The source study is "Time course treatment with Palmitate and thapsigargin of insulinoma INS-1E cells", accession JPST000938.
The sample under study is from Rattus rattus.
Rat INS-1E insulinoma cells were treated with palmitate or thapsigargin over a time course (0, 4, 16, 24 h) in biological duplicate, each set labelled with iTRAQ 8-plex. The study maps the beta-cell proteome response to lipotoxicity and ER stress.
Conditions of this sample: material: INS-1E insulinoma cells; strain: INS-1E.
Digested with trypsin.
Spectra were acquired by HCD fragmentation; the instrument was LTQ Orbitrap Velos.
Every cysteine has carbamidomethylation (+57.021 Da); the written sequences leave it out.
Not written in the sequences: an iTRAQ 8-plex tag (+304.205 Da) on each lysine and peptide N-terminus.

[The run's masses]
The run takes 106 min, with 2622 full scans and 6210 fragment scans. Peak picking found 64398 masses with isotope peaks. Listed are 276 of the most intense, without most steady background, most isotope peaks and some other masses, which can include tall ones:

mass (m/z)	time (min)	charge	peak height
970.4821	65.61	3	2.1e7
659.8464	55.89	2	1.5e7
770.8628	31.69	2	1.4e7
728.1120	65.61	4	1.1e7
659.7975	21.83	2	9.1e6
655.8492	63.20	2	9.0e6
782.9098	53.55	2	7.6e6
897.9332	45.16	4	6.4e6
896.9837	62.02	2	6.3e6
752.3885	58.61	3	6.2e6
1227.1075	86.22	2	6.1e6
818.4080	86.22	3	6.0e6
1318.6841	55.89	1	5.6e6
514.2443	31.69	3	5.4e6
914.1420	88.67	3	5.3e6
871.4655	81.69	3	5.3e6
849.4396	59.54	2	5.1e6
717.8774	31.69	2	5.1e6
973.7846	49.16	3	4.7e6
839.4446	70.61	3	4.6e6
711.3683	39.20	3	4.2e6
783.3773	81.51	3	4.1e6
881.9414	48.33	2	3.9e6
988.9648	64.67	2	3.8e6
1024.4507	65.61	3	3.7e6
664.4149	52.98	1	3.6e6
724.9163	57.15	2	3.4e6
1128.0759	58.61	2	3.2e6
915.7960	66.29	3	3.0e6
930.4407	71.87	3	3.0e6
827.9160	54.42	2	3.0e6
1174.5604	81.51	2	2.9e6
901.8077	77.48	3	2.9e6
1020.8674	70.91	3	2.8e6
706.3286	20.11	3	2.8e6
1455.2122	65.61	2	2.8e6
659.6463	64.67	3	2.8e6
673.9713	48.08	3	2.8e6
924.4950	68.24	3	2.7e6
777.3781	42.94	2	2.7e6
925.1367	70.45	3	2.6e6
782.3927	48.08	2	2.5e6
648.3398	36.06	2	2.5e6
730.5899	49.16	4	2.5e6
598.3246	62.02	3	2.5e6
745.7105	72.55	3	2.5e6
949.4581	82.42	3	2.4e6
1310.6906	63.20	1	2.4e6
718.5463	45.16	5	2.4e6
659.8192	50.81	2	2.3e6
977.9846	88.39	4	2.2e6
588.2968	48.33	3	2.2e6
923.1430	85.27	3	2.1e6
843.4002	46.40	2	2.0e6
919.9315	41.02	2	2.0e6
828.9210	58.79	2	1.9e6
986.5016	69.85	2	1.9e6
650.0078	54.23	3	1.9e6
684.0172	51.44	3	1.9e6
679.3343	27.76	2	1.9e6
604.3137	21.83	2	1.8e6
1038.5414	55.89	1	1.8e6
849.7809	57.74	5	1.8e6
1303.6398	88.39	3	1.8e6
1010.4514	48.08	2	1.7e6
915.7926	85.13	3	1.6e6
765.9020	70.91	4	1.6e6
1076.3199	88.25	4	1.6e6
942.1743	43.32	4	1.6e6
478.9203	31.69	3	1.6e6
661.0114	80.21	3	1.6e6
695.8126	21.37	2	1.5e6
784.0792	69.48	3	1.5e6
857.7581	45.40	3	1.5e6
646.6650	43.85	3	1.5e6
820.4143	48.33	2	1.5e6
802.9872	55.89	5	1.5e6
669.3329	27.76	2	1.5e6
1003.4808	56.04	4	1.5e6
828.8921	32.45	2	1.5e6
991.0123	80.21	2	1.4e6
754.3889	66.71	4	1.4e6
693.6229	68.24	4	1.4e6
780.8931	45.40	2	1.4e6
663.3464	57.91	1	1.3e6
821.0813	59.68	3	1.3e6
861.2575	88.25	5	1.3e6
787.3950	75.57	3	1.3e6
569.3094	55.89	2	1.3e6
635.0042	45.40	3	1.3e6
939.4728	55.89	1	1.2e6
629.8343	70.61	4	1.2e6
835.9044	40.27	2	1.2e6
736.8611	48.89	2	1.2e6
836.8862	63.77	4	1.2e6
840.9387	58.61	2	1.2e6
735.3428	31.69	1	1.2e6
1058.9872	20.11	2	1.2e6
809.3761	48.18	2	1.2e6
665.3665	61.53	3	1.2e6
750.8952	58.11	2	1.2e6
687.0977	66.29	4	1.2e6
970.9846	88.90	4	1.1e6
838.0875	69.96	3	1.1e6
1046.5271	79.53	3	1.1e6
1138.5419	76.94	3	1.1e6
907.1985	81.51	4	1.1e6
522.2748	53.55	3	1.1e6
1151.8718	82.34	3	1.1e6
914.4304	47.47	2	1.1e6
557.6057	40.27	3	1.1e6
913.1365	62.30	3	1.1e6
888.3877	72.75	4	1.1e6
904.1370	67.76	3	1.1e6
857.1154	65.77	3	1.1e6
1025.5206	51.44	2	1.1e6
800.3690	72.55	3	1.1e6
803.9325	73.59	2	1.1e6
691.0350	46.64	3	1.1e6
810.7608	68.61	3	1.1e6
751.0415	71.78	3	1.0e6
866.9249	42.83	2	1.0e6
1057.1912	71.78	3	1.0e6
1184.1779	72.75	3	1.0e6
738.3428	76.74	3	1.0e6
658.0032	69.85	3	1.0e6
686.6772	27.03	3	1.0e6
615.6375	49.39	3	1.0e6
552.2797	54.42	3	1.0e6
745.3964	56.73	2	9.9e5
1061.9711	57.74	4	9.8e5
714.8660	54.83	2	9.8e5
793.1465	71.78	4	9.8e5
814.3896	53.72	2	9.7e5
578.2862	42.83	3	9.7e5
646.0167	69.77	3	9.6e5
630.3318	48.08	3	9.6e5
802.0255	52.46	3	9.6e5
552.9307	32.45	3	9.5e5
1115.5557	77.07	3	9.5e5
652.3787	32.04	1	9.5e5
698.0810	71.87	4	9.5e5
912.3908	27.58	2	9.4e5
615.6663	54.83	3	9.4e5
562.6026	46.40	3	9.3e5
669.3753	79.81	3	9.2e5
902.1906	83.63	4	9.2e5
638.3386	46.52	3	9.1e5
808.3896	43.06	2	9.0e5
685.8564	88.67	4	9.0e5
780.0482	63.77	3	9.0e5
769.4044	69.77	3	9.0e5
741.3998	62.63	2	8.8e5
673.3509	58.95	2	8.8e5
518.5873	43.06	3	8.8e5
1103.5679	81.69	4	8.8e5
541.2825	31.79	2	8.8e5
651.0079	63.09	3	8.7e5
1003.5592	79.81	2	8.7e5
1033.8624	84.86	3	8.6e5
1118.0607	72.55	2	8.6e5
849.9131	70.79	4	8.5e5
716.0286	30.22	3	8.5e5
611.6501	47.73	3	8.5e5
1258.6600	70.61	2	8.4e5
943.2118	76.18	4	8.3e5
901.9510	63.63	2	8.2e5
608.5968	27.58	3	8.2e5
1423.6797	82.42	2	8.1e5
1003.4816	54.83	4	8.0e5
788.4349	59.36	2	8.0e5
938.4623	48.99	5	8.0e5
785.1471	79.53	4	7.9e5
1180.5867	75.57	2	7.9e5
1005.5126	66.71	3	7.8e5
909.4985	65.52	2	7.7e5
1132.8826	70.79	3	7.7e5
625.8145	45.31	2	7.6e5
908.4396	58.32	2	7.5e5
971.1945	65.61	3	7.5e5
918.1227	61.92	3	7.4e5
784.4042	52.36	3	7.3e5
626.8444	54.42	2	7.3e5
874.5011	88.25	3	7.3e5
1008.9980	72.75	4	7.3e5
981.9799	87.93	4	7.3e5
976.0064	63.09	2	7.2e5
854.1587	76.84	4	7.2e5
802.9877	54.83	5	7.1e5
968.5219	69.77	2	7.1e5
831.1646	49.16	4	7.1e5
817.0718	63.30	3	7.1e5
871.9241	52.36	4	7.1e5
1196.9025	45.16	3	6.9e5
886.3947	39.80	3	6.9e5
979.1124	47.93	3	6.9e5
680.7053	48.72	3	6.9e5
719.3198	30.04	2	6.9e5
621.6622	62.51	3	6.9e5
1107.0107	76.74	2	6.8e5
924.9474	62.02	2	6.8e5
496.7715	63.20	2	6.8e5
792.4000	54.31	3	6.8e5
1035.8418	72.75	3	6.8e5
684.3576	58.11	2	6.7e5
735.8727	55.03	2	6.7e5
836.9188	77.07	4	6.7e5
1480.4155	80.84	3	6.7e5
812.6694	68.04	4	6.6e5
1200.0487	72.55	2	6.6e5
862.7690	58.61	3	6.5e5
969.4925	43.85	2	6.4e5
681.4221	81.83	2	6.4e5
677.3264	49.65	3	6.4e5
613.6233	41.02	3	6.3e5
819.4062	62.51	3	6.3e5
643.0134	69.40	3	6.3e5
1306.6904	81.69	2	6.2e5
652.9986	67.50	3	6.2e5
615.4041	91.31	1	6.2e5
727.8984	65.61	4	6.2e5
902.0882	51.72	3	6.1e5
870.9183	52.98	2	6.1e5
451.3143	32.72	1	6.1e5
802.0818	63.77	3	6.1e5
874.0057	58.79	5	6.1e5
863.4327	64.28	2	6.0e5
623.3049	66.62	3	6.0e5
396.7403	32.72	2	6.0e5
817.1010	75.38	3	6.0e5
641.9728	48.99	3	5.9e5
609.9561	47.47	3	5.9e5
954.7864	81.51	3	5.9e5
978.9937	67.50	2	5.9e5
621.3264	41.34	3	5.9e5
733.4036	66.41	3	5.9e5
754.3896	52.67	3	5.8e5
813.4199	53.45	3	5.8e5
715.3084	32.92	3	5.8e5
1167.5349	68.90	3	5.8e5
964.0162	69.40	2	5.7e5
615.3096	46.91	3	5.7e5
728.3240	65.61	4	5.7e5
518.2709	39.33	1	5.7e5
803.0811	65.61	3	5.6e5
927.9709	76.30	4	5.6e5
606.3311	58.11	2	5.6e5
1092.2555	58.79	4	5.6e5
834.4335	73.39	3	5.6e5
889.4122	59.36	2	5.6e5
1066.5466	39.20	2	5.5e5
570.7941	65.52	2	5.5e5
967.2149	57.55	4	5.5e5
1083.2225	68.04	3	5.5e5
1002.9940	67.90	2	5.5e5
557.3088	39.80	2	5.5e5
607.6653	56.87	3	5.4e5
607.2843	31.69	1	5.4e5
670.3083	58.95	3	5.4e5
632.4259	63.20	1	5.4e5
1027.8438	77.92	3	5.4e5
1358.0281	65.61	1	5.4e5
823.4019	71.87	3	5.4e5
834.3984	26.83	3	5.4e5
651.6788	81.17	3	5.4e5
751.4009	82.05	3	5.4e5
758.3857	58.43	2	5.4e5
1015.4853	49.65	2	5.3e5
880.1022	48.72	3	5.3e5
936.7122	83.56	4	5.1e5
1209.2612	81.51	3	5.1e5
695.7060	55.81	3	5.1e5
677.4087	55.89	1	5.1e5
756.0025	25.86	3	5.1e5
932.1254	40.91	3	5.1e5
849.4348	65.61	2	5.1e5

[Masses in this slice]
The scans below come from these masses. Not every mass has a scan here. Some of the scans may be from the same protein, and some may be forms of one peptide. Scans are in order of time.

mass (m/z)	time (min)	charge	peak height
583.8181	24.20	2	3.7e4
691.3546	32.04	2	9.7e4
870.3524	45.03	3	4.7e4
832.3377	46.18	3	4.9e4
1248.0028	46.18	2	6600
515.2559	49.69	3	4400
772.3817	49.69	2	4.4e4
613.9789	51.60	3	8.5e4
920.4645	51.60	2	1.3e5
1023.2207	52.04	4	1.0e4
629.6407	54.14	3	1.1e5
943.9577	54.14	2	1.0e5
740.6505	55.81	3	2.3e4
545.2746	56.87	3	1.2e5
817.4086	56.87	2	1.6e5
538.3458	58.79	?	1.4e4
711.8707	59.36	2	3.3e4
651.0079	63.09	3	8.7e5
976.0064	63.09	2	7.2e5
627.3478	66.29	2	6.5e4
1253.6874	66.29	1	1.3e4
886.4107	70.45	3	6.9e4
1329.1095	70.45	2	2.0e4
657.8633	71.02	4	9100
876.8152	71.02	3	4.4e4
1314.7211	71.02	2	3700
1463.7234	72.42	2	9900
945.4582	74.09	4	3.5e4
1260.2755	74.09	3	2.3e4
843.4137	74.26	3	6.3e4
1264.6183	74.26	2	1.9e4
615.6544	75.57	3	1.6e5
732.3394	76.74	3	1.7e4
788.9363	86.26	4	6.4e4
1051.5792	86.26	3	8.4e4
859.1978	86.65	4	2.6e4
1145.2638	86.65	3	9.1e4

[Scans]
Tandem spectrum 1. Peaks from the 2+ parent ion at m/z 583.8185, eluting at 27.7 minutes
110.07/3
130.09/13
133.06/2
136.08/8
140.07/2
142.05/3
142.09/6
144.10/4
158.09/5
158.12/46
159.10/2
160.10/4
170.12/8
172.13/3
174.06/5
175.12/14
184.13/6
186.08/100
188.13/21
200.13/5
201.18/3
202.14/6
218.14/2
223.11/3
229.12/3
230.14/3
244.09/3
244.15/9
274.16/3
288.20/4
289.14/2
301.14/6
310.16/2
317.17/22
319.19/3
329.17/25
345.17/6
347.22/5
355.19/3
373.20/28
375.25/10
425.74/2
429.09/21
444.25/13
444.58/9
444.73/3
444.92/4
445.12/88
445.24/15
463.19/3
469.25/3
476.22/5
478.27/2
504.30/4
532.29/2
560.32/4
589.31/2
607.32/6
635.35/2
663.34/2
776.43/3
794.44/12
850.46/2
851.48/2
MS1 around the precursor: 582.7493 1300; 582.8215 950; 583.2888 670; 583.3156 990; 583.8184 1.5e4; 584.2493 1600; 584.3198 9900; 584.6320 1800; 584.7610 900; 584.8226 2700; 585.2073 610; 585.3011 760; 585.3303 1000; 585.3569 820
Peptide call: no confident match

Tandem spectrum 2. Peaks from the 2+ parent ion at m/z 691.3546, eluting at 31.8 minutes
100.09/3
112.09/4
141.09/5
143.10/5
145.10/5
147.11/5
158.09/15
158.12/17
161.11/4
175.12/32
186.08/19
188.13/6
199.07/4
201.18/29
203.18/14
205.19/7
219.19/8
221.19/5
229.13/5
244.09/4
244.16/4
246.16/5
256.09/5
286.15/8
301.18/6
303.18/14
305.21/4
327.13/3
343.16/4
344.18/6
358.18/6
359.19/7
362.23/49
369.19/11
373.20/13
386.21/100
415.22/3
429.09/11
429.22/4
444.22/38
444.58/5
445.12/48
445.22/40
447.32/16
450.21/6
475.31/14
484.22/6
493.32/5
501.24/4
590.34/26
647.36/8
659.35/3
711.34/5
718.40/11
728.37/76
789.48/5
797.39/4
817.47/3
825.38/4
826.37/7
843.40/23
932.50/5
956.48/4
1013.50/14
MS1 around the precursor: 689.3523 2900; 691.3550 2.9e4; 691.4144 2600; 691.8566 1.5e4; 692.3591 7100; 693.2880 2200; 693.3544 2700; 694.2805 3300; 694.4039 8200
Peptide call: GLDGAVDM(+15.99)GAR
Assignment confidence: 99%
Peaks accounted for:
175.12 y1
246.16 y2
303.18 y3
450.21 y4
362.23 b1
475.31 b2
590.34 b3
647.36 b4
718.40 b5
817.47 b6
932.50 b7
158.09 y1-NH3
229.13 y2-NH3
286.15 y3-NH3
386.21 y4-CH4SO
501.24 y5-CH4SO
728.37 y8-CH4SO
843.40 y9-CH4SO
956.48 y10-CH4SO
447.32 a2
789.48 a6
659.35 p-CH4SO 2+
244.09 internal-DGA
343.16 internal-DGAV
112.09 imm R-NH3
305.21 cleaved tag

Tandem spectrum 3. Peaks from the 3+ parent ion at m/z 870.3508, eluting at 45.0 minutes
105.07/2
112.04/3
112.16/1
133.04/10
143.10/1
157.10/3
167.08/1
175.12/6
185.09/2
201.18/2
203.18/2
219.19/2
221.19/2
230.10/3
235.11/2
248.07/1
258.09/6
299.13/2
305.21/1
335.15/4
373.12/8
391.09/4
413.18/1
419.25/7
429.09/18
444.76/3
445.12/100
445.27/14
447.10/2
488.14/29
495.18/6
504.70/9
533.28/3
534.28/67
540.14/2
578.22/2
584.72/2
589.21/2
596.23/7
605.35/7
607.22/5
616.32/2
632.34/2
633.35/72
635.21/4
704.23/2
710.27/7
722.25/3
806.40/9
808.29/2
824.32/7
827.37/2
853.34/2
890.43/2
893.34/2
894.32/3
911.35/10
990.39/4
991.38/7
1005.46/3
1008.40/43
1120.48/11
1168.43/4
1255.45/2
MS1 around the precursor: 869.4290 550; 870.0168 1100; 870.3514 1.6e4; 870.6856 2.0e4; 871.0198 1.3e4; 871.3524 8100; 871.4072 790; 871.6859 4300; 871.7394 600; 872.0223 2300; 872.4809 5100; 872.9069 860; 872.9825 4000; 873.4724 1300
Peptide call: NDVPCDDFSSCPSNNTCCR
Assignment confidence: 99%
Peaks accounted for:
175.12 y1
335.15 y2
495.18 y3
596.23 y4
710.27 y5
824.32 y6
911.35 y7
1008.40 y8
504.70 y8 2+
1168.43 y9
584.72 y9 2+
1255.45 y10
419.25 b1
534.28 b2
633.35 b3
890.43 b5
1005.46 b6
1120.48 b7
578.22 y4-H2O
893.34 y7-H2O
894.32 y7-NH3
990.39 y8-H2O
991.38 y8-NH3
616.32 b3-NH3
605.35 a3
157.10 internal-PS-CO
167.08 internal-PS-H2O
185.09 internal-PS
230.10 internal-PC-CO
235.11 internal-FS
248.07 internal-SC
258.09 internal-PC
299.13 internal-PSN
373.12 internal-PCD
391.09 internal-CDD
413.18 internal-PSNN
488.14 internal-PCDD
635.21 internal-PCDDF
722.25 internal-PCDDFS
133.04 imm C(cam)
305.21 cleaved tag

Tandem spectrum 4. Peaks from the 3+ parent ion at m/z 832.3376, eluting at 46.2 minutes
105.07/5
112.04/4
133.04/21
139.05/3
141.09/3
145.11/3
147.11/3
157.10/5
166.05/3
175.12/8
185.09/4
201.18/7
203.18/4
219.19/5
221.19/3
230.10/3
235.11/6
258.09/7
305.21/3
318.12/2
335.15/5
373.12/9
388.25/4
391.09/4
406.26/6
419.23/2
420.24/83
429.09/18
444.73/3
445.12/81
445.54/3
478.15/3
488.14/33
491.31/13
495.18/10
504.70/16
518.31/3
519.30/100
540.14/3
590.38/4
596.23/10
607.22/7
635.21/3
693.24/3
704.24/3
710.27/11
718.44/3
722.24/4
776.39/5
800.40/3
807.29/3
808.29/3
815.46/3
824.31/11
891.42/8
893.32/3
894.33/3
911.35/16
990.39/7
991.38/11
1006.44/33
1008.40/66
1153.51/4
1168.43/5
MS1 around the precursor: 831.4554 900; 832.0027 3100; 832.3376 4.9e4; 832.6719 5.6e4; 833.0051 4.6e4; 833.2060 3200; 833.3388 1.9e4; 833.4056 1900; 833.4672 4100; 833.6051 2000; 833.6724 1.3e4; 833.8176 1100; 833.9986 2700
Compared with scan 3, the neutral mass is about 114.04 Da lighter. The peaks in common include scan 3's y3, y4, y5, y6, y7, y8, y8 2+ and y9. Moved by the same mass: scan 3's b2 to 420.24 (b1 here), b3 to 519.30 (b2 here), b5 to 776.39 (b4 here), b6 to 891.42 (b5 here), b7 to 1006.44 (b6 here).
Peptide call: DVPCDDFSSCPSNNTCCR
Assignment confidence: 99%
Peaks accounted for:
175.12 y1
335.15 y2
495.18 y3
596.23 y4
710.27 y5
824.31 y6
911.35 y7
1008.40 y8
504.70 y8 2+
1168.43 y9
420.24 b1
519.30 b2
776.39 b4
891.42 b5
1006.44 b6
1153.51 b7
318.12 y2-NH3
478.15 y3-NH3
693.24 y5-NH3
807.29 y6-NH3
990.39 y8-H2O
991.38 y8-NH3
491.31 a2
157.10 internal-PS-CO
185.09 internal-PS
230.10 internal-PC-CO
235.11 internal-FS
258.09 internal-PC
373.12 internal-PCD
391.09 internal-CDD
488.14 internal-PCDD
635.21 internal-PCDDF
722.24 internal-PCDDFS
133.04 imm C(cam)
305.21 cleaved tag
808.29 y6-NH3 13C

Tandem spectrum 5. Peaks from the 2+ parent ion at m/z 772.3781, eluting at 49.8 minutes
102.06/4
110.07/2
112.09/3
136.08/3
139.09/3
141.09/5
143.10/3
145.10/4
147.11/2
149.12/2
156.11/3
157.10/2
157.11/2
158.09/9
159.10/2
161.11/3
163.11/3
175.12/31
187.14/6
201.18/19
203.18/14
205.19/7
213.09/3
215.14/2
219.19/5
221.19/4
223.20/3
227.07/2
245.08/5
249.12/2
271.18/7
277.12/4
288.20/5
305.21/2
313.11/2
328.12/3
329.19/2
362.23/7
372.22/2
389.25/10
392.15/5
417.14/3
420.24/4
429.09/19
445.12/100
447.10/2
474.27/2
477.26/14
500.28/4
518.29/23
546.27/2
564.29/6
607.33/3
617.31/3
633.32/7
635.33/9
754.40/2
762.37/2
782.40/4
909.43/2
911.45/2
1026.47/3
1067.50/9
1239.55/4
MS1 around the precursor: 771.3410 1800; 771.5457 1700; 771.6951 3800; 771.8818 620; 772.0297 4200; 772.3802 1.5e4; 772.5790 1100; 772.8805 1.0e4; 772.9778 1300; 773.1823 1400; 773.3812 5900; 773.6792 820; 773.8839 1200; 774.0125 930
Peptide call: GDSAFEDETLR
Assignment confidence: 99%
Peaks accounted for:
175.12 y1
288.20 y2
389.25 y3
518.29 y4
633.32 y5
762.37 y6
909.43 y7
1067.50 y9
362.23 b1
477.26 b2
564.29 b3
635.33 b4
782.40 b5
911.45 b6
1026.47 b7
157.11 y1-H2O
158.09 y1-NH3
271.18 y2-NH3
372.22 y3-NH3
500.28 y4-H2O
607.33 a4
754.40 a5
392.15 internal-FED
102.06 imm E
112.09 imm R-NH3
305.21 cleaved tag

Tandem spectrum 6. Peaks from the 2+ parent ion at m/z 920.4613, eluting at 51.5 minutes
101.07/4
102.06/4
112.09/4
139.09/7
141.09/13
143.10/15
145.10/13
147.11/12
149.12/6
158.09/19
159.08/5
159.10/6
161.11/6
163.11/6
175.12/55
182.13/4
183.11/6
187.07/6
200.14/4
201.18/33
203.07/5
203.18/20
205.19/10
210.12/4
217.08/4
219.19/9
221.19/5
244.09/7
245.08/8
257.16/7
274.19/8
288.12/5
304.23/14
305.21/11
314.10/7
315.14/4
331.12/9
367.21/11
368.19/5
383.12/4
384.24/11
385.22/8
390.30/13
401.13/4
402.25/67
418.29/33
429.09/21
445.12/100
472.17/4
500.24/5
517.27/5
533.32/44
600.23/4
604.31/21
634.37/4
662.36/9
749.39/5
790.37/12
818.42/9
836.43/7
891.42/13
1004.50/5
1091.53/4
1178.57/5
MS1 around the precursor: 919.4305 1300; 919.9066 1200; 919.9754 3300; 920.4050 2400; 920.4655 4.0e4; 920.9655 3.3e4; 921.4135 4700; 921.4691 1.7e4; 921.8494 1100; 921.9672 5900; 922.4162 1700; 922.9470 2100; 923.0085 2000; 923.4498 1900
Peptide call: IDESSLTGESDQVR
Assignment confidence: 99%
Peaks accounted for:
175.12 y1
274.19 y2
402.25 y3
517.27 y4
604.31 y5
790.37 y7
891.42 y8
1004.50 y9
1091.53 y10
1178.57 y11
418.29 b1
533.32 b2
662.36 b3
749.39 b4
836.43 b5
158.09 y1-NH3
257.16 y2-NH3
384.24 y3-H2O
385.22 y3-NH3
500.24 y4-NH3
818.42 b5-H2O
390.30 a1
634.37 a3
159.08 internal-TG
187.07 internal-GE
203.07 internal-SD
217.08 internal-ES
244.09 internal-DQ
245.08 internal-DE
288.12 internal-TGE
331.12 internal-SDQ
101.07 imm Q
102.06 imm E
112.09 imm R-NH3
305.21 cleaved tag

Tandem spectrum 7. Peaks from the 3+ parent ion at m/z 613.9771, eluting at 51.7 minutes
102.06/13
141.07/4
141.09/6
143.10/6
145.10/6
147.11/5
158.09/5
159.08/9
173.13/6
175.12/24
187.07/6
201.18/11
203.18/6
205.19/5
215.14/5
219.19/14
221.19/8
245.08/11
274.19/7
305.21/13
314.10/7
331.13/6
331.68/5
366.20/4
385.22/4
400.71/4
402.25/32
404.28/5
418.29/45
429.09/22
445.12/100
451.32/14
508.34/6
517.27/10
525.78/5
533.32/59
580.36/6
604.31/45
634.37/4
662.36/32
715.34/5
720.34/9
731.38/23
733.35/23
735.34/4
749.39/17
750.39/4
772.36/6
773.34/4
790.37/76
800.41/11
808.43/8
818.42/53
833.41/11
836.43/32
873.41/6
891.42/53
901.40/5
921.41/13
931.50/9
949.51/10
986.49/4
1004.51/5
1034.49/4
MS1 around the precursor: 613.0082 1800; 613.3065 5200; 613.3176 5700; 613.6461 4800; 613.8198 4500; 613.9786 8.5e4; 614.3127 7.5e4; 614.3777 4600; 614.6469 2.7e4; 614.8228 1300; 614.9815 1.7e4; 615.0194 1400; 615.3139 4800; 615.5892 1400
Same neutral mass as scan 6, at another charge and at about the same time. The peaks in common include scan 6's y1, y2, y3, y4, y5, y7, y8 and y9.
Peptide call: IDESSLTGESDQVR
Assignment confidence: 99%
Peaks accounted for:
175.12 y1
274.19 y2
402.25 y3
517.27 y4
604.31 y5
733.35 y6
790.37 y7
891.42 y8
1004.51 y9
418.29 b1
533.32 b2
662.36 b3
749.39 b4
836.43 b5
949.51 b6
158.09 y1-NH3
385.22 y3-NH3
715.34 y6-H2O
772.36 y7-H2O
773.34 y7-NH3
873.41 y8-H2O
986.49 y9-H2O
731.38 b4-H2O
818.42 b5-H2O
931.50 b6-H2O
634.37 a3
808.43 a5
141.07 internal-TG-H2O
159.08 internal-TG
187.07 internal-GE
215.14 internal-LT
245.08 internal-DE
331.13 internal-SDQ
102.06 imm E
305.21 cleaved tag
750.39 b4 13C

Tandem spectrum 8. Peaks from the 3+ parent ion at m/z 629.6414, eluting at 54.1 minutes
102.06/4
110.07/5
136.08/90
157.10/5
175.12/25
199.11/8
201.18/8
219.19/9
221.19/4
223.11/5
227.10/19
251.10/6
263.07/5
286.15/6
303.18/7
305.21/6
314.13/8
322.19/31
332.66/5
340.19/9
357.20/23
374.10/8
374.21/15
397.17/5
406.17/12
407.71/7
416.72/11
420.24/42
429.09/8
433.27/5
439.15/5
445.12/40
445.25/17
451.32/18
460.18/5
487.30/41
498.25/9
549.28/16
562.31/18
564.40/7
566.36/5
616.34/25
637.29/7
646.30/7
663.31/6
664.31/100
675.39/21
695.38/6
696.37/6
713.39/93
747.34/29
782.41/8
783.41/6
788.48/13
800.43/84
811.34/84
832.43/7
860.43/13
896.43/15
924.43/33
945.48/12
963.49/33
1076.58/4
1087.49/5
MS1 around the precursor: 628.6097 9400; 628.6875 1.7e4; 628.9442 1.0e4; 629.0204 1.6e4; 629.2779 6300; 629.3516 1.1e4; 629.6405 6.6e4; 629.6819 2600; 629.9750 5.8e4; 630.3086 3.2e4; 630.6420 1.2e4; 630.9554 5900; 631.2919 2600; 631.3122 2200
Peptide call: DEDM(+15.99)LYSPELAQR
Assignment confidence: 99%
Peaks accounted for:
175.12 y1
303.18 y2
374.21 y3
487.30 y4
616.34 y5
713.39 y6
357.20 y6 2+
800.43 y7
963.49 y8
1076.58 y9
420.24 b1
549.28 b2
664.31 b3
811.34 b4
924.43 b5
1087.49 b6
286.15 y2-NH3
695.38 y6-H2O
696.37 y6-NH3
782.41 y7-H2O
783.41 y7-NH3
945.48 y8-H2O
646.30 b3-H2O
747.34 b4-CH4SO
860.43 b5-CH4SO
896.43 a5
199.11 internal-PE-CO
223.11 internal-YS-CO
227.10 internal-PE
251.10 internal-YS
263.07 internal-DM(+15.99)
314.13 internal-SPE
340.19 internal-PEL
102.06 imm E
136.08 imm Y
305.21 cleaved tag

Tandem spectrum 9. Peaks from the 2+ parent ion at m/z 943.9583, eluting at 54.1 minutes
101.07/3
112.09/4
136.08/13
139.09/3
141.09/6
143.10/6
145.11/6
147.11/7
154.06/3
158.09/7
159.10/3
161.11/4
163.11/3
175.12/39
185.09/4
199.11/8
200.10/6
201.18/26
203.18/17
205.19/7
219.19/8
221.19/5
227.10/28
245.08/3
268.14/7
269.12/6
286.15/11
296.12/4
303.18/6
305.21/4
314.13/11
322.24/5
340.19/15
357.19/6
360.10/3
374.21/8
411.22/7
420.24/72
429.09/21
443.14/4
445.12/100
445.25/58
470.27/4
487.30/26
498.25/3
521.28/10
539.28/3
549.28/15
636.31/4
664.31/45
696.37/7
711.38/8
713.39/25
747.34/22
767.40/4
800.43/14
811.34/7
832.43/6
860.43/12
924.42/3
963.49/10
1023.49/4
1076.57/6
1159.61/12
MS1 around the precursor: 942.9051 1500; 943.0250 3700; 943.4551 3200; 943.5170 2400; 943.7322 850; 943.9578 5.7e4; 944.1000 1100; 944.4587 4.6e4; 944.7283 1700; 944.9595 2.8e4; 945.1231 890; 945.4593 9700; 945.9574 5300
Same neutral mass as scan 8, at another charge and at about the same time. The peaks in common include that scan's y1, y2, y3, y4, y6, y7, y8 and y9.
Peptide call: DEDM(+15.99)LYSPELAQR
Assignment confidence: 99%
Peaks accounted for:
175.12 y1
303.18 y2
374.21 y3
487.30 y4
713.39 y6
800.43 y7
963.49 y8
1076.57 y9
420.24 b1
549.28 b2
664.31 b3
811.34 b4
924.42 b5
158.09 y1-NH3
286.15 y2-NH3
470.27 y4-NH3
696.37 y6-NH3
1159.61 y10-CH4SO
747.34 b4-CH4SO
860.43 b5-CH4SO
1023.49 b6-CH4SO
521.28 a2
636.31 a3
185.09 internal-SP
199.11 internal-PE-CO
200.10 internal-AQ
227.10 internal-PE
245.08 internal-ED
296.12 internal-SPE-H2O
314.13 internal-SPE
340.19 internal-PEL
411.22 internal-PELA
539.28 internal-PELAQ
101.07 imm Q
112.09 imm R-NH3
136.08 imm Y
305.21 cleaved tag

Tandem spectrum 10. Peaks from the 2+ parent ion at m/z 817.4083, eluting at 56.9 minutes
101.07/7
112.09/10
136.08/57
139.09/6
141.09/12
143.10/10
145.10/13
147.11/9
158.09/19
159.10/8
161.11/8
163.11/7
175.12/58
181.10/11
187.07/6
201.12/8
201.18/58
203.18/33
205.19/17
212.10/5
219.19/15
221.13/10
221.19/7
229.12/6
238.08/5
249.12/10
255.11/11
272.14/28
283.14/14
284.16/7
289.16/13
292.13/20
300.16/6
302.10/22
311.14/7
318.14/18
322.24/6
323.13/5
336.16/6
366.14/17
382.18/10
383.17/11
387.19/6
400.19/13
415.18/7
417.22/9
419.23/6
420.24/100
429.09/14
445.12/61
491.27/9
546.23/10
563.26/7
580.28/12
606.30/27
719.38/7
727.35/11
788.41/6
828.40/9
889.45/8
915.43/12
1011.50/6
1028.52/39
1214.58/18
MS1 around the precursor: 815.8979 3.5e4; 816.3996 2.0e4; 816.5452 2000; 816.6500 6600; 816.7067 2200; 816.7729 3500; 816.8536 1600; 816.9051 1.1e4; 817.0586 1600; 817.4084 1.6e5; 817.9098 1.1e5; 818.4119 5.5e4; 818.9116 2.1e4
Peptide call: N(+0.98)ADLSTFYQNR
Assignment confidence: 99%
Peaks accounted for:
175.12 y1
289.16 y2
417.22 y3
580.28 y4
727.35 y5
828.40 y6
915.43 y7
1028.52 y8
1214.58 y10
420.24 b1
491.27 b2
606.30 b3
719.38 b4
158.09 y1-NH3
272.14 y2-NH3
400.19 y3-NH3
563.26 y4-NH3
1011.50 y8-NH3
788.41 b5-H2O
889.45 b6-H2O
187.07 internal-AD
201.12 internal-LS
221.13 internal-TF-CO
229.12 internal-DL
249.12 internal-TF
283.14 internal-FY-CO
292.13 internal-YQ
300.16 internal-ADL
311.14 internal-FY
318.14 internal-STF-H2O
336.16 internal-STF
387.19 internal-ADLS
101.07 imm Q
112.09 imm R-NH3
136.08 imm Y

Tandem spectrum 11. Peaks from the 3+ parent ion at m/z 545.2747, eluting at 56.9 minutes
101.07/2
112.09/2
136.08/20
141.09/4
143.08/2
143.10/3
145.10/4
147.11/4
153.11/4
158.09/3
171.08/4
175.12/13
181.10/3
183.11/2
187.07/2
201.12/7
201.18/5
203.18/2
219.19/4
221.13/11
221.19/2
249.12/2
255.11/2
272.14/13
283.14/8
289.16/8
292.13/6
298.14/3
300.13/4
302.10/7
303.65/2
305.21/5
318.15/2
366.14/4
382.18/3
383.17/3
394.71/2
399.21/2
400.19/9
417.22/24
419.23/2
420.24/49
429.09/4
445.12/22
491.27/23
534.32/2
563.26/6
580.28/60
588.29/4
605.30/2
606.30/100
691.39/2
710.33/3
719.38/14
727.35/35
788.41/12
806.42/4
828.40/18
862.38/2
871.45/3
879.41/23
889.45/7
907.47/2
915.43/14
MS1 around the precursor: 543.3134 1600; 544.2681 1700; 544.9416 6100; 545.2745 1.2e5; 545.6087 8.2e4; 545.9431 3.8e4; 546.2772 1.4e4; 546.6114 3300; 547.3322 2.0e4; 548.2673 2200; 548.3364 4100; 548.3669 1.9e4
The same neutral mass as scan 10, in a different charge state and at about the same time. The peaks in common include scan 10's b4, y1, y2, y3, y4, y5, y6 and y7.
Peptide call: N(+0.98)ADLSTFYQNR
Assignment confidence: 99%
Peaks accounted for:
175.12 y1
289.16 y2
417.22 y3
580.28 y4
727.35 y5
828.40 y6
915.43 y7
420.24 b1
491.27 b2
606.30 b3
719.38 b4
806.42 b5
907.47 b6
158.09 y1-NH3
272.14 y2-NH3
399.21 y3-H2O
400.19 y3-NH3
563.26 y4-NH3
710.33 y5-NH3
588.29 b3-H2O
788.41 b5-H2O
889.45 b6-H2O
691.39 a4
183.11 internal-LS-H2O
187.07 internal-AD
201.12 internal-LS
221.13 internal-TF-CO
249.12 internal-TF
292.13 internal-YQ
101.07 imm Q
112.09 imm R-NH3
136.08 imm Y
305.21 cleaved tag

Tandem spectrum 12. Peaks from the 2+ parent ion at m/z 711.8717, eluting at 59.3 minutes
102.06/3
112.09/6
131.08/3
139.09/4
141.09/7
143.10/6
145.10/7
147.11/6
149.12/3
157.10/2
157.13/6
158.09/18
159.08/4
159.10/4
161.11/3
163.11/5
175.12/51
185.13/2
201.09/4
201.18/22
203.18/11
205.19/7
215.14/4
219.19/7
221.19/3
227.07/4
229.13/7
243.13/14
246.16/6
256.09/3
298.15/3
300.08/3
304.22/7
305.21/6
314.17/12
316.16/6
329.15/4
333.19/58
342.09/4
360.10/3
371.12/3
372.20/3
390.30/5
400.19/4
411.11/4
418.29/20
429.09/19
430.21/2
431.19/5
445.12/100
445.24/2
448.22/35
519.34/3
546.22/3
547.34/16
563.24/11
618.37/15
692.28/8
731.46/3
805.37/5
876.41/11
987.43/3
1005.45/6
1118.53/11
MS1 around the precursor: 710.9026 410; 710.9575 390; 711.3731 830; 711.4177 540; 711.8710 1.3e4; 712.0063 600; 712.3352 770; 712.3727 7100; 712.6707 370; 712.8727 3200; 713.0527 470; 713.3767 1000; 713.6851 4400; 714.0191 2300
Peptide call: LEAIEDDSAR
Assignment confidence: 99%
Peaks accounted for:
175.12 y1
246.16 y2
333.19 y3
448.22 y4
563.24 y5
692.28 y6
805.37 y7
876.41 y8
1005.45 y9
418.29 b1
547.34 b2
618.37 b3
731.46 b4
158.09 y1-NH3
229.13 y2-NH3
316.16 y3-NH3
430.21 y4-H2O
431.19 y4-NH3
546.22 y5-NH3
987.43 y9-H2O
390.30 a1
519.34 a2
131.08 internal-SA-CO
157.13 internal-AI-CO
159.08 internal-SA
185.13 internal-AI
201.09 internal-EA
215.14 internal-IE-CO
243.13 internal-IE
314.17 internal-EAI
342.09 internal-EDD-H2O
360.10 internal-EDD
102.06 imm E
112.09 imm R-NH3
305.21 cleaved tag

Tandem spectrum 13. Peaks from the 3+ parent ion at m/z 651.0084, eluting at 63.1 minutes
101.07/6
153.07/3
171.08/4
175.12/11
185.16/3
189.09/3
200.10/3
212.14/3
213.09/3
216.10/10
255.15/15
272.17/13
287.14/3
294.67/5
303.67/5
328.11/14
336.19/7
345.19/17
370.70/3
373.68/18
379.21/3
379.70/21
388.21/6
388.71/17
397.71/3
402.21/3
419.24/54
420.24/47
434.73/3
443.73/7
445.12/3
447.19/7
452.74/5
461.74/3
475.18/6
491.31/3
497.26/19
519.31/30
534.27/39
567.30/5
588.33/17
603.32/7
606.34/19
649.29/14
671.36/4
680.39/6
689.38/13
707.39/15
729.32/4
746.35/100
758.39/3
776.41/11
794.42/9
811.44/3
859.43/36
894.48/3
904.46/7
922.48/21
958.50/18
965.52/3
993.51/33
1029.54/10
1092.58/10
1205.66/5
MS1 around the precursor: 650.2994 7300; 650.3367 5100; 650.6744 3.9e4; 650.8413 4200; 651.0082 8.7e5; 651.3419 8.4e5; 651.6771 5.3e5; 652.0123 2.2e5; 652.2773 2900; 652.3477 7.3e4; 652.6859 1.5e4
Peptide call: DVSTSQAVLPDDFPR
Assignment confidence: 99%
Peaks accounted for:
175.12 y1
272.17 y2
419.24 y3
534.27 y4
649.29 y5
746.35 y6
373.68 y6 2+
859.43 y7
958.50 y8
1029.54 y9
420.24 b1
519.31 b2
606.34 b3
707.39 b4
794.42 b5
922.48 b6
993.51 b7
1092.58 b8
1205.66 b9
255.15 y2-NH3
402.21 y3-NH3
729.32 y6-NH3
588.33 b3-H2O
689.38 b4-H2O
776.41 b5-H2O
904.46 b6-H2O
491.31 a2
894.48 a6
965.52 a7
171.08 internal-ST-H2O
189.09 internal-ST
200.10 internal-QA
213.09 internal-PD
216.10 internal-SQ
287.14 internal-SQA
328.11 internal-PDD
475.18 internal-PDDF
101.07 imm Q

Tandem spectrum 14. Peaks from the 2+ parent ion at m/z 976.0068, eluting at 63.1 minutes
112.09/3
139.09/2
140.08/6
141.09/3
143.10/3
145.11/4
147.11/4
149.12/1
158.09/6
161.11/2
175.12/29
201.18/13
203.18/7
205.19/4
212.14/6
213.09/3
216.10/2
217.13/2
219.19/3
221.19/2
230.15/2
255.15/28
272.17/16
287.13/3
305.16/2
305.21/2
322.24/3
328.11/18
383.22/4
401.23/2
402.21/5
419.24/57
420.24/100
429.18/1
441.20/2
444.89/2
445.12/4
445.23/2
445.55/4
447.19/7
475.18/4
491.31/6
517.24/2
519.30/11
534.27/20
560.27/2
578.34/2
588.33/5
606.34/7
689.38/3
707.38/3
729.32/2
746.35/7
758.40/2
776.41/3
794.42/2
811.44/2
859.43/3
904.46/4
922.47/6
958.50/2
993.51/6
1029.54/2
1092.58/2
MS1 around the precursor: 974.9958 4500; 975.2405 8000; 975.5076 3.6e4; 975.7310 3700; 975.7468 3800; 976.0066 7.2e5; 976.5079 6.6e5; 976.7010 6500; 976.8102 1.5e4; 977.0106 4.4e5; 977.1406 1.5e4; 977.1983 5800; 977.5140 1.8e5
The same neutral mass as scan 13, at another charge and at about the same time. Shared peaks include that scan's y1, y2, y3, y4, y6, y7, y8 and y9.
Peptide call: DVSTSQAVLPDDFPR
Assignment confidence: 99%
Peaks accounted for:
175.12 y1
272.17 y2
419.24 y3
534.27 y4
746.35 y6
859.43 y7
958.50 y8
1029.54 y9
420.24 b1
519.30 b2
606.34 b3
707.38 b4
794.42 b5
922.47 b6
993.51 b7
1092.58 b8
158.09 y1-NH3
255.15 y2-NH3
401.23 y3-H2O
402.21 y3-NH3
517.24 y4-NH3
729.32 y6-NH3
588.33 b3-H2O
689.38 b4-H2O
776.41 b5-H2O
904.46 b6-H2O
491.31 a2
578.34 a3
213.09 internal-PD
216.10 internal-SQ
287.13 internal-SQA
328.11 internal-PDD
441.20 internal-LPDD
475.18 internal-PDDF
112.09 imm R-NH3
305.21 cleaved tag

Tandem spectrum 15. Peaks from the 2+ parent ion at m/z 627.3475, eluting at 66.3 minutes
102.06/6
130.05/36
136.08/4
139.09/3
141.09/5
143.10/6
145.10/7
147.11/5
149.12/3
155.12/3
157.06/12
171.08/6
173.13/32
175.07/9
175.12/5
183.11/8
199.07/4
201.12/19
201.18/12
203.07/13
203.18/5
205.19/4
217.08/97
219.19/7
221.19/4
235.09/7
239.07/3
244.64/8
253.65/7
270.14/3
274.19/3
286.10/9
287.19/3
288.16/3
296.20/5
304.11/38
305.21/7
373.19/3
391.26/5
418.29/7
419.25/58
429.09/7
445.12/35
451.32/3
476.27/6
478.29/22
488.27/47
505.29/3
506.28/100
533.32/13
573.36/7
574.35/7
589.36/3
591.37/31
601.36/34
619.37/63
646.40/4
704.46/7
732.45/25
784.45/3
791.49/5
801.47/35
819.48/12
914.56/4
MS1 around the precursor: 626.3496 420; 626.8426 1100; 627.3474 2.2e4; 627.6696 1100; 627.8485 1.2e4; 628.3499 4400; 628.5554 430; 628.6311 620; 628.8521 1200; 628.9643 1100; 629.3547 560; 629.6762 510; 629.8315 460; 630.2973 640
Peptide call: NSLLSLSDT
Assignment confidence: 99%
Peaks accounted for:
235.09 y2
419.25 b1
506.28 b2
619.37 b3
732.45 b4
819.48 b5
102.06 y1-H2O
217.08 y2-H2O
304.11 y3-H2O
488.27 b2-H2O
601.36 b3-H2O
801.47 b5-H2O
914.56 b6-H2O
391.26 a1
478.29 a2
591.37 a3
704.46 a4
791.49 a5
173.13 internal-SL-CO
175.07 internal-SD-CO
183.11 internal-SL-H2O
201.12 internal-SL
203.07 internal-SD
270.14 internal-SLS-H2O
288.16 internal-SLS
305.21 cleaved tag

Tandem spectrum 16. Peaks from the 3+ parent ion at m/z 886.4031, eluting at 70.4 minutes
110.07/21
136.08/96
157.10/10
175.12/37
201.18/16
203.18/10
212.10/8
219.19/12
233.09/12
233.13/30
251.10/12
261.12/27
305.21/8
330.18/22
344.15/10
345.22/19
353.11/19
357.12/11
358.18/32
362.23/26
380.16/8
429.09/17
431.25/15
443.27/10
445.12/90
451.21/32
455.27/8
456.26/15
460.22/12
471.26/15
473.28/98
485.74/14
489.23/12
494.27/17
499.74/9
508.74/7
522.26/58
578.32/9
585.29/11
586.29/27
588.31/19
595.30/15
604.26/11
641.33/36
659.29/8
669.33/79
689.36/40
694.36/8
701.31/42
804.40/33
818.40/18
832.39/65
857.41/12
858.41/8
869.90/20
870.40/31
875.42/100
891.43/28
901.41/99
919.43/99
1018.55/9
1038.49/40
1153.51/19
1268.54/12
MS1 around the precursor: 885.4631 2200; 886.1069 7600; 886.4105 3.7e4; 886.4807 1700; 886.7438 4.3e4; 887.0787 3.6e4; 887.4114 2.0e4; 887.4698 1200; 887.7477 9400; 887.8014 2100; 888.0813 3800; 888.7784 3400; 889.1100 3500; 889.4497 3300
Peptide call: GCFYSPPYLDDYGETDQGLR
Assignment confidence: 90%
Peaks accounted for:
175.12 y1
345.22 y3
473.28 y4
588.31 y5
689.36 y6
818.40 y7
875.42 y8
1038.49 y9
1153.51 y10
1268.54 y11
869.90 y15 2+
362.23 b1
522.26 b2
669.33 b3
832.39 b4
919.43 b5
455.27 y4-H2O
456.26 y4-NH3
857.41 y8-H2O
901.41 b5-H2O
494.27 a2
641.33 a3
804.40 a4
891.43 a5
233.09 internal-YS-H2O
233.13 internal-PY-CO
251.10 internal-YS
261.12 internal-PY
344.15 internal-LDD
358.18 internal-PPY
471.26 internal-PPYL
489.23 internal-PYLD
586.29 internal-PPYLD
604.26 internal-PYLDD
701.31 internal-PPYLDD
136.08 imm Y
305.21 cleaved tag
858.41 y8-H2O 13C
870.40 y15 2+ 13C

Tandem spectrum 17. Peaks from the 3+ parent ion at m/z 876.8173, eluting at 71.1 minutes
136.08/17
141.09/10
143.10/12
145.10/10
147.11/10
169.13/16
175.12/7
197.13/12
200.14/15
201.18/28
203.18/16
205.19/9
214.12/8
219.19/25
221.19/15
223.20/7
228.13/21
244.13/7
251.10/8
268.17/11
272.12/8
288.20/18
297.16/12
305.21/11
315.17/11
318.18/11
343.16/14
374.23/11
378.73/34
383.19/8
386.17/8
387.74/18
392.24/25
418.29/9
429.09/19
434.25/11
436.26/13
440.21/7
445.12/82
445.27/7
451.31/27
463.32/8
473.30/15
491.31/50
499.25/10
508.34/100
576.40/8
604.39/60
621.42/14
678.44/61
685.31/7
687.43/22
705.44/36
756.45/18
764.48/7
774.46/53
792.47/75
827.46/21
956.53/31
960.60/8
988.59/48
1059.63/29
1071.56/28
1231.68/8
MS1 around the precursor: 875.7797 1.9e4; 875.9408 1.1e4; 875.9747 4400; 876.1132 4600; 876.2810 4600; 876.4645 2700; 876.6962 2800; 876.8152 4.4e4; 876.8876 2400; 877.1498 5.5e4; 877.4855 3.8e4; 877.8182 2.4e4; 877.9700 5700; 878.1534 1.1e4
Peptide call: SVLTSPVAN(+0.98)GVNLDYDGLGK
Assignment confidence: 85%
Peaks accounted for:
451.31 y1
508.34 y2
621.42 y3
678.44 y4
956.53 y6
1071.56 y7
392.24 b1
491.31 b2
604.39 b3
705.44 b4
792.47 b5
988.59 b7
1059.63 b8
1231.68 b10
473.30 b2-H2O
687.43 b4-H2O
774.46 b5-H2O
463.32 a2
576.40 a3
764.48 a5
960.60 a7
169.13 internal-PV-CO
197.13 internal-PV
200.14 internal-NL-CO
214.12 internal-VN
228.13 internal-NL
268.17 internal-PVA
272.12 internal-N(+0.98)GV
343.16 internal-NLD
383.19 internal-PVAN(+0.98)
386.17 internal-N(+0.98)GVN
440.21 internal-PVAN(+0.98)G
136.08 imm Y
305.21 cleaved tag

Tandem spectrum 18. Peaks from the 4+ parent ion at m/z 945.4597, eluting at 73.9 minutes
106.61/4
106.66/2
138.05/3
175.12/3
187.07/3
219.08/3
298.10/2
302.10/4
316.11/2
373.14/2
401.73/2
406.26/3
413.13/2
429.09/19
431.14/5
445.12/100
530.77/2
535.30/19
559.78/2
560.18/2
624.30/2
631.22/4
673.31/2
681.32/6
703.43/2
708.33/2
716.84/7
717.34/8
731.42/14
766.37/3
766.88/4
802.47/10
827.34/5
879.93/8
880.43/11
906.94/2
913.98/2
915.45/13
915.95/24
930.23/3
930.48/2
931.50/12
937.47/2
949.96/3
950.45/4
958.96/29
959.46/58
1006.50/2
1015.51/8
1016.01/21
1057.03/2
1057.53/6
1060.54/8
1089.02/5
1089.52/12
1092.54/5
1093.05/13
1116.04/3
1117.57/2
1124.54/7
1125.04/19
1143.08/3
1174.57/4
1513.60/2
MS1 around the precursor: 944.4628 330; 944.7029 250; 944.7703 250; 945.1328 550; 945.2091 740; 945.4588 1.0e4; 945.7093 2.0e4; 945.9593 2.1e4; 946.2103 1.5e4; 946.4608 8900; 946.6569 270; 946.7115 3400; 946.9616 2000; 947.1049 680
Peptide call: TEPVAEEGEDAVAM(+15.99)LSAPETLTEEEQEELRR
Assignment confidence: 99%
Peaks accounted for:
175.12 y1
766.88 y12 2+
879.93 y14 2+
915.45 y15 2+
958.96 y16 2+
1015.51 y17 2+
1089.02 y18 2+
1124.54 y19 2+
406.26 b1
535.30 b2
731.42 b4
802.47 b5
931.50 b6
1060.54 b7
1117.57 b8
906.94 y15-NH3 2+
949.96 y16-H2O 2+
950.45 y16-NH3 2+
1006.50 y17-H2O 2+
1057.03 y18-CH4SO 2+
1092.54 y19-CH4SO 2+
1116.04 y19-NH3 2+
703.43 a4
298.10 internal-EEG-H2O
302.10 internal-GED
316.11 internal-EEG
373.14 internal-GEDA
431.14 internal-EGED
880.43 y14 2+ 13C
915.95 y15 2+ 13C
959.46 y16 2+ 13C
1089.52 y18 2+ 13C
1093.05 y19-CH4SO 2+ 13C
1125.04 y19 2+ 13C

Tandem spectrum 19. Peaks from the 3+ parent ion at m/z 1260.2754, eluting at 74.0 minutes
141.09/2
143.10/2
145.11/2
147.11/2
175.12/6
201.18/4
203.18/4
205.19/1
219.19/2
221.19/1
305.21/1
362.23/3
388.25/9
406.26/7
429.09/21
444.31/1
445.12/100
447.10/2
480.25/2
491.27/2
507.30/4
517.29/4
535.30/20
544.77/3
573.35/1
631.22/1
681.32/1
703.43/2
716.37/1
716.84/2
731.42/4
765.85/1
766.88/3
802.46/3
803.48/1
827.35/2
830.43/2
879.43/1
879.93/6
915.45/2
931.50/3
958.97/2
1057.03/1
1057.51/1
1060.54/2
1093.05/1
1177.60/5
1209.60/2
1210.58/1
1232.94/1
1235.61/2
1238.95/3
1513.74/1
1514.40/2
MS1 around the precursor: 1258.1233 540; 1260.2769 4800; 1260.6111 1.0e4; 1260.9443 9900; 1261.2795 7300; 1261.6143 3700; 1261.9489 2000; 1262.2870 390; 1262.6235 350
Same neutral mass as scan 18, at another charge and at about the same time. Recurring here: that scan's b5, b6, b7, y1, y12 2+, y14 2+, y15 2+ and y16 2+.
Peptide call: TEPVAEEGEDAVAM(+15.99)LSAPETLTEEEQEELRR
Assignment confidence: 99%
Peaks accounted for:
175.12 y1
444.31 y3
573.35 y4
830.43 y6
480.25 y7 2+
544.77 y8 2+
716.37 y11 2+
766.88 y12 2+
879.93 y14 2+
915.45 y15 2+
958.97 y16 2+
1209.60 y21 2+
406.26 b1
535.30 b2
731.42 b4
802.46 b5
931.50 b6
1060.54 b7
1177.60 y21-CH4SO 2+
517.29 b2-H2O
1513.74 b12-H2O
507.30 a2
703.43 a4
1238.95 p-CH4SO 3+
305.21 cleaved tag
803.48 b5 13C

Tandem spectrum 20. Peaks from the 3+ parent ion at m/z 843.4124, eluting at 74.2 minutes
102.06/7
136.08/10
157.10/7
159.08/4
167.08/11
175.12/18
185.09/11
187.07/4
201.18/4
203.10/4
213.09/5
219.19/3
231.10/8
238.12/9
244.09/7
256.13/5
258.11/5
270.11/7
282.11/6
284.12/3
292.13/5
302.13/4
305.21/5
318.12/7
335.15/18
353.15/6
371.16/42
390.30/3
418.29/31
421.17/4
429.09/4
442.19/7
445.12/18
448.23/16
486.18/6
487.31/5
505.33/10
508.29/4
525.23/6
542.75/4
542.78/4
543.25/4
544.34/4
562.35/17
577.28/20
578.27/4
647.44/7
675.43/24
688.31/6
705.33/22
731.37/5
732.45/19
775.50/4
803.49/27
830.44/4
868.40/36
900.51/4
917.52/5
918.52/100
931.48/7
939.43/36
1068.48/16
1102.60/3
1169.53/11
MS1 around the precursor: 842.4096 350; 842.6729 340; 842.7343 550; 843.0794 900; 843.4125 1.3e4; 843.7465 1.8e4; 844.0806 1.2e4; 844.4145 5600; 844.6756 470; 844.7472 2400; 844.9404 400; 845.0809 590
Peptide call: LSGLGADPSADATEAYQELCR
Assignment confidence: 99%
Peaks accounted for:
175.12 y1
335.15 y2
448.23 y3
577.28 y4
705.33 y5
868.40 y6
939.43 y7
1068.48 y8
1169.53 y9
418.29 b1
505.33 b2
562.35 b3
675.43 b4
732.45 b5
803.49 b6
918.52 b7
1102.60 b9
318.12 y2-NH3
688.31 y5-NH3
544.34 b3-H2O
900.51 b7-H2O
390.30 a1
647.44 a4
775.50 a6
157.10 internal-PS-CO
159.08 internal-SA
167.08 internal-PS-H2O
185.09 internal-PS
187.07 internal-AD
203.10 internal-TE-CO
213.09 internal-DP
231.10 internal-TE
238.12 internal-PSA-H2O
244.09 internal-GAD
256.13 internal-PSA
258.11 internal-QE
284.12 internal-ADP
292.13 internal-YQ
302.13 internal-ATE
371.16 internal-ADPS
421.17 internal-YQE
442.19 internal-PSADA
543.25 internal-PSADAT
102.06 imm E
136.08 imm Y
305.21 cleaved tag

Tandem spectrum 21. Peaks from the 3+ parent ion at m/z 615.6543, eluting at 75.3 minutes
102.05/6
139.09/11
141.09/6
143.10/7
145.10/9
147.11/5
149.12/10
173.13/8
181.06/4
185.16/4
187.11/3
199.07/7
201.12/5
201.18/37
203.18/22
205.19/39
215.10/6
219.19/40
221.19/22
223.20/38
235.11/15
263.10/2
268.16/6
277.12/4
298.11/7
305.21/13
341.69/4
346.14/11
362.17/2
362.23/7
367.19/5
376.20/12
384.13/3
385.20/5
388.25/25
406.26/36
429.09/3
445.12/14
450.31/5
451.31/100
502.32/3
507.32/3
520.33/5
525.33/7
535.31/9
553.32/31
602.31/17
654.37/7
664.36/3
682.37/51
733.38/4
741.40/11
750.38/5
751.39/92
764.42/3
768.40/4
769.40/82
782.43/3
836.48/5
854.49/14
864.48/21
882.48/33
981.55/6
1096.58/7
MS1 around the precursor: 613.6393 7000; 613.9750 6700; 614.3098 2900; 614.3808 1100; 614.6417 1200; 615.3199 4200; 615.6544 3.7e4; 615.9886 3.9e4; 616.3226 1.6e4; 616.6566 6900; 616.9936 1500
Peptide call: unknown

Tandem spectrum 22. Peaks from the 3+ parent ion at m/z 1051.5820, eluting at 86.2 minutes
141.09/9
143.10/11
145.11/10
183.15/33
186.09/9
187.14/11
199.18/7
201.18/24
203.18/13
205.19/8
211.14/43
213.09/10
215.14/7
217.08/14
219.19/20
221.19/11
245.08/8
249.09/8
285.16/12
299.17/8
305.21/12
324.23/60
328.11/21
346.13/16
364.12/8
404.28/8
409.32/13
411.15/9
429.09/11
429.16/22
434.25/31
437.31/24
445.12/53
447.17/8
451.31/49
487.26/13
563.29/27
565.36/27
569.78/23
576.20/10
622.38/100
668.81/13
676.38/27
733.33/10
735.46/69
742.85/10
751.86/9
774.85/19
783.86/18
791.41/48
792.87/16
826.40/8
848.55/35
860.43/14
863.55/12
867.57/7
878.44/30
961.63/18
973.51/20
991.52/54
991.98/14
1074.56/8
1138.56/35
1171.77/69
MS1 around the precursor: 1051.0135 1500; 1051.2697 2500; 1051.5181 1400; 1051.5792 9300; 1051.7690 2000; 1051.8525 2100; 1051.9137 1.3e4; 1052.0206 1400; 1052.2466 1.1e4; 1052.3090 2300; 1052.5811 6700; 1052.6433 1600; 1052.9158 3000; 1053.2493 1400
Peptide call: EELDSLM(+15.99)TDETIANVPILILGNK
Assignment confidence: 99%
Peaks accounted for:
451.31 y1
565.36 y2
622.38 y3
735.46 y4
848.55 y5
961.63 y6
1171.77 y8
434.25 b1
563.29 b2
676.38 b3
791.41 b4
878.44 b5
991.52 b6
1138.56 b7
860.43 b5-H2O
973.51 b6-H2O
1074.56 b7-CH4SO
183.15 internal-PI-CO
186.09 internal-AN
187.14 internal-TI-CO
211.14 internal-PI
215.14 internal-TI
217.08 internal-TD
245.08 internal-DE
249.09 internal-M(+15.99)T
285.16 internal-ANV
299.17 internal-IAN
324.23 internal-PIL
328.11 internal-TDE-H2O
346.13 internal-TDE
364.12 internal-M(+15.99)TD
437.31 internal-PILI
447.17 internal-TDET
305.21 cleaved tag

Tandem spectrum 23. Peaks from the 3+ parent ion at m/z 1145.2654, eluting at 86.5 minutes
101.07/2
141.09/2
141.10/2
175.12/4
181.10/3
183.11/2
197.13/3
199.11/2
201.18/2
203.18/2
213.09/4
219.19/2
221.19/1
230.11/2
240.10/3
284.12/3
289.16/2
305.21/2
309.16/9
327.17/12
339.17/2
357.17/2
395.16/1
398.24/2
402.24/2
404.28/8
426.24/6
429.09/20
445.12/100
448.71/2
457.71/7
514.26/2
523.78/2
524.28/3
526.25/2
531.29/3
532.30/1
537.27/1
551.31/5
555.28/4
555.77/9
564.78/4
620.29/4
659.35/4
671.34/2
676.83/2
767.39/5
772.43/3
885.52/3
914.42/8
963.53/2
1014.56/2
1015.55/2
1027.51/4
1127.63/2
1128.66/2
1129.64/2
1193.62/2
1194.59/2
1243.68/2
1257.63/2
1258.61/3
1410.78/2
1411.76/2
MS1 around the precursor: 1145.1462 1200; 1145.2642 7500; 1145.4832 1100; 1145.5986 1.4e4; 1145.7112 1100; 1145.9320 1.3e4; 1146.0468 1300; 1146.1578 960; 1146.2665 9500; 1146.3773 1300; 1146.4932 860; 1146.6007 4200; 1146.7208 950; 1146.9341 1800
Peptide call: VM(+15.99)SEM(+15.99)LTELVPTQVEPADLELLQELNR
Assignment confidence: 99%
Peaks accounted for:
175.12 y1
289.16 y2
402.24 y3
531.29 y4
659.35 y5
772.43 y6
885.52 y7
1014.56 y8
1127.63 y9
1410.78 y12
404.28 b1
551.31 b2
767.39 b4
914.42 b5
1027.51 b6
1257.63 b8
514.26 y4-NH3
1193.62 b8-CH4SO
101.07 imm Q
305.21 cleaved tag
532.30 y4 13C
1015.55 y8 13C
1128.66 y9 13C
1411.76 y12 13C

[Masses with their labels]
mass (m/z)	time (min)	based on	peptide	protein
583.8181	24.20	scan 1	unknown	-
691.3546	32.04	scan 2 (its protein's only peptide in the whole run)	GLDGAVDM(+15.99)GAR	Aldh16a1 (rests on one peptide)
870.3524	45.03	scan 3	NDVPCDDFSSCPSNNTCCR	Grn
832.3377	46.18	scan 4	DVPCDDFSSCPSNNTCCR	Grn
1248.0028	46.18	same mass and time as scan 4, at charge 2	DVPCDDFSSCPSNNTCCR	Grn
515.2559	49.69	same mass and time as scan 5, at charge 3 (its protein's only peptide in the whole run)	GDSAFEDETLR	Tulp3 (rests on one peptide)
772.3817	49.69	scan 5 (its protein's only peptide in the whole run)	GDSAFEDETLR	Tulp3 (rests on one peptide)
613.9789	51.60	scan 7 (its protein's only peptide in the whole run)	IDESSLTGESDQVR	Atp2b2 (rests on one peptide)
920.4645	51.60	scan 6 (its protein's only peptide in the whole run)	IDESSLTGESDQVR	Atp2b2 (rests on one peptide)
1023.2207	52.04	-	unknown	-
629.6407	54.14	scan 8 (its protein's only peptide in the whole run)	DEDM(+15.99)LYSPELAQR	Wbp11 (rests on one peptide)
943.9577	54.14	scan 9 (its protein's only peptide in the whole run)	DEDM(+15.99)LYSPELAQR	Wbp11 (rests on one peptide)
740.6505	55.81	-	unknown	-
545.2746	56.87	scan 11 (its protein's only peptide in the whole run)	N(+0.98)ADLSTFYQNR	Tomm70 (rests on one peptide)
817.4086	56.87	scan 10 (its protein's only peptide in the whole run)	N(+0.98)ADLSTFYQNR	Tomm70 (rests on one peptide)
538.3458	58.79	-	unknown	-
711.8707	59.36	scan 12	LEAIEDDSAR	Usp14
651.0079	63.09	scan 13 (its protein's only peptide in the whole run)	DVSTSQAVLPDDFPR	Igf2 (rests on one peptide)
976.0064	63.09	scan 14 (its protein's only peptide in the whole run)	DVSTSQAVLPDDFPR	Igf2 (rests on one peptide)
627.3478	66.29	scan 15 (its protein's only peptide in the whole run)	NSLLSLSDT	Eif3m (rests on one peptide)
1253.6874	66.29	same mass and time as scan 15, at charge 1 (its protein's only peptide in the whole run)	NSLLSLSDT	Eif3m (rests on one peptide)
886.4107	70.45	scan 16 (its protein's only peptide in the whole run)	GCFYSPPYLDDYGETDQGLR	Ubr2 (rests on one peptide)
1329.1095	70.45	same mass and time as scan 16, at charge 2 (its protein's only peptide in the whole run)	GCFYSPPYLDDYGETDQGLR	Ubr2 (rests on one peptide)
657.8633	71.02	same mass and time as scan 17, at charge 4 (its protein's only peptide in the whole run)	SVLTSPVAN(+0.98)GVNLDYDGLGK	Kdm2a (rests on one peptide)
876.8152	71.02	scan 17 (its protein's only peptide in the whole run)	SVLTSPVAN(+0.98)GVNLDYDGLGK	Kdm2a (rests on one peptide)
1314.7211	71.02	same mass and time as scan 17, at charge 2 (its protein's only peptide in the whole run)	SVLTSPVAN(+0.98)GVNLDYDGLGK	Kdm2a (rests on one peptide)
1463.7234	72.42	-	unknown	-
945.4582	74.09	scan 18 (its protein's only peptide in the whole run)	TEPVAEEGEDAVAM(+15.99)LSAPETLTEEEQEELRR	Tpd52 (rests on one peptide)
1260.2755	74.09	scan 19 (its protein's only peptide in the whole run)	TEPVAEEGEDAVAM(+15.99)LSAPETLTEEEQEELRR	Tpd52 (rests on one peptide)
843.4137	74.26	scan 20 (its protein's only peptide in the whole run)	LSGLGADPSADATEAYQELCR	Ptprn2 (rests on one peptide)
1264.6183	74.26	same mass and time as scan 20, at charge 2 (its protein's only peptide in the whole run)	LSGLGADPSADATEAYQELCR	Ptprn2 (rests on one peptide)
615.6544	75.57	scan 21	unknown	-
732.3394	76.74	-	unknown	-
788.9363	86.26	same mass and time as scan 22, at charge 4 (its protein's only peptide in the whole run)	EELDSLM(+15.99)TDETIANVPILILGNK	Sar1b (rests on one peptide)
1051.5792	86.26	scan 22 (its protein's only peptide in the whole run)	EELDSLM(+15.99)TDETIANVPILILGNK	Sar1b (rests on one peptide)
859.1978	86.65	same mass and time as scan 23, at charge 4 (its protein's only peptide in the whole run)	VM(+15.99)SEM(+15.99)LTELVPTQVEPADLELLQELNR	Tom1 (rests on one peptide)
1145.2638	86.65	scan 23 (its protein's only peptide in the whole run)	VM(+15.99)SEM(+15.99)LTELVPTQVEPADLELLQELNR	Tom1 (rests on one peptide)

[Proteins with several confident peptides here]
- Scans 3 and 4: 2 peptides of Progranulin (Grn, P23785, Rattus norvegicus). These scans cover residues 359-377 of its 588 residues.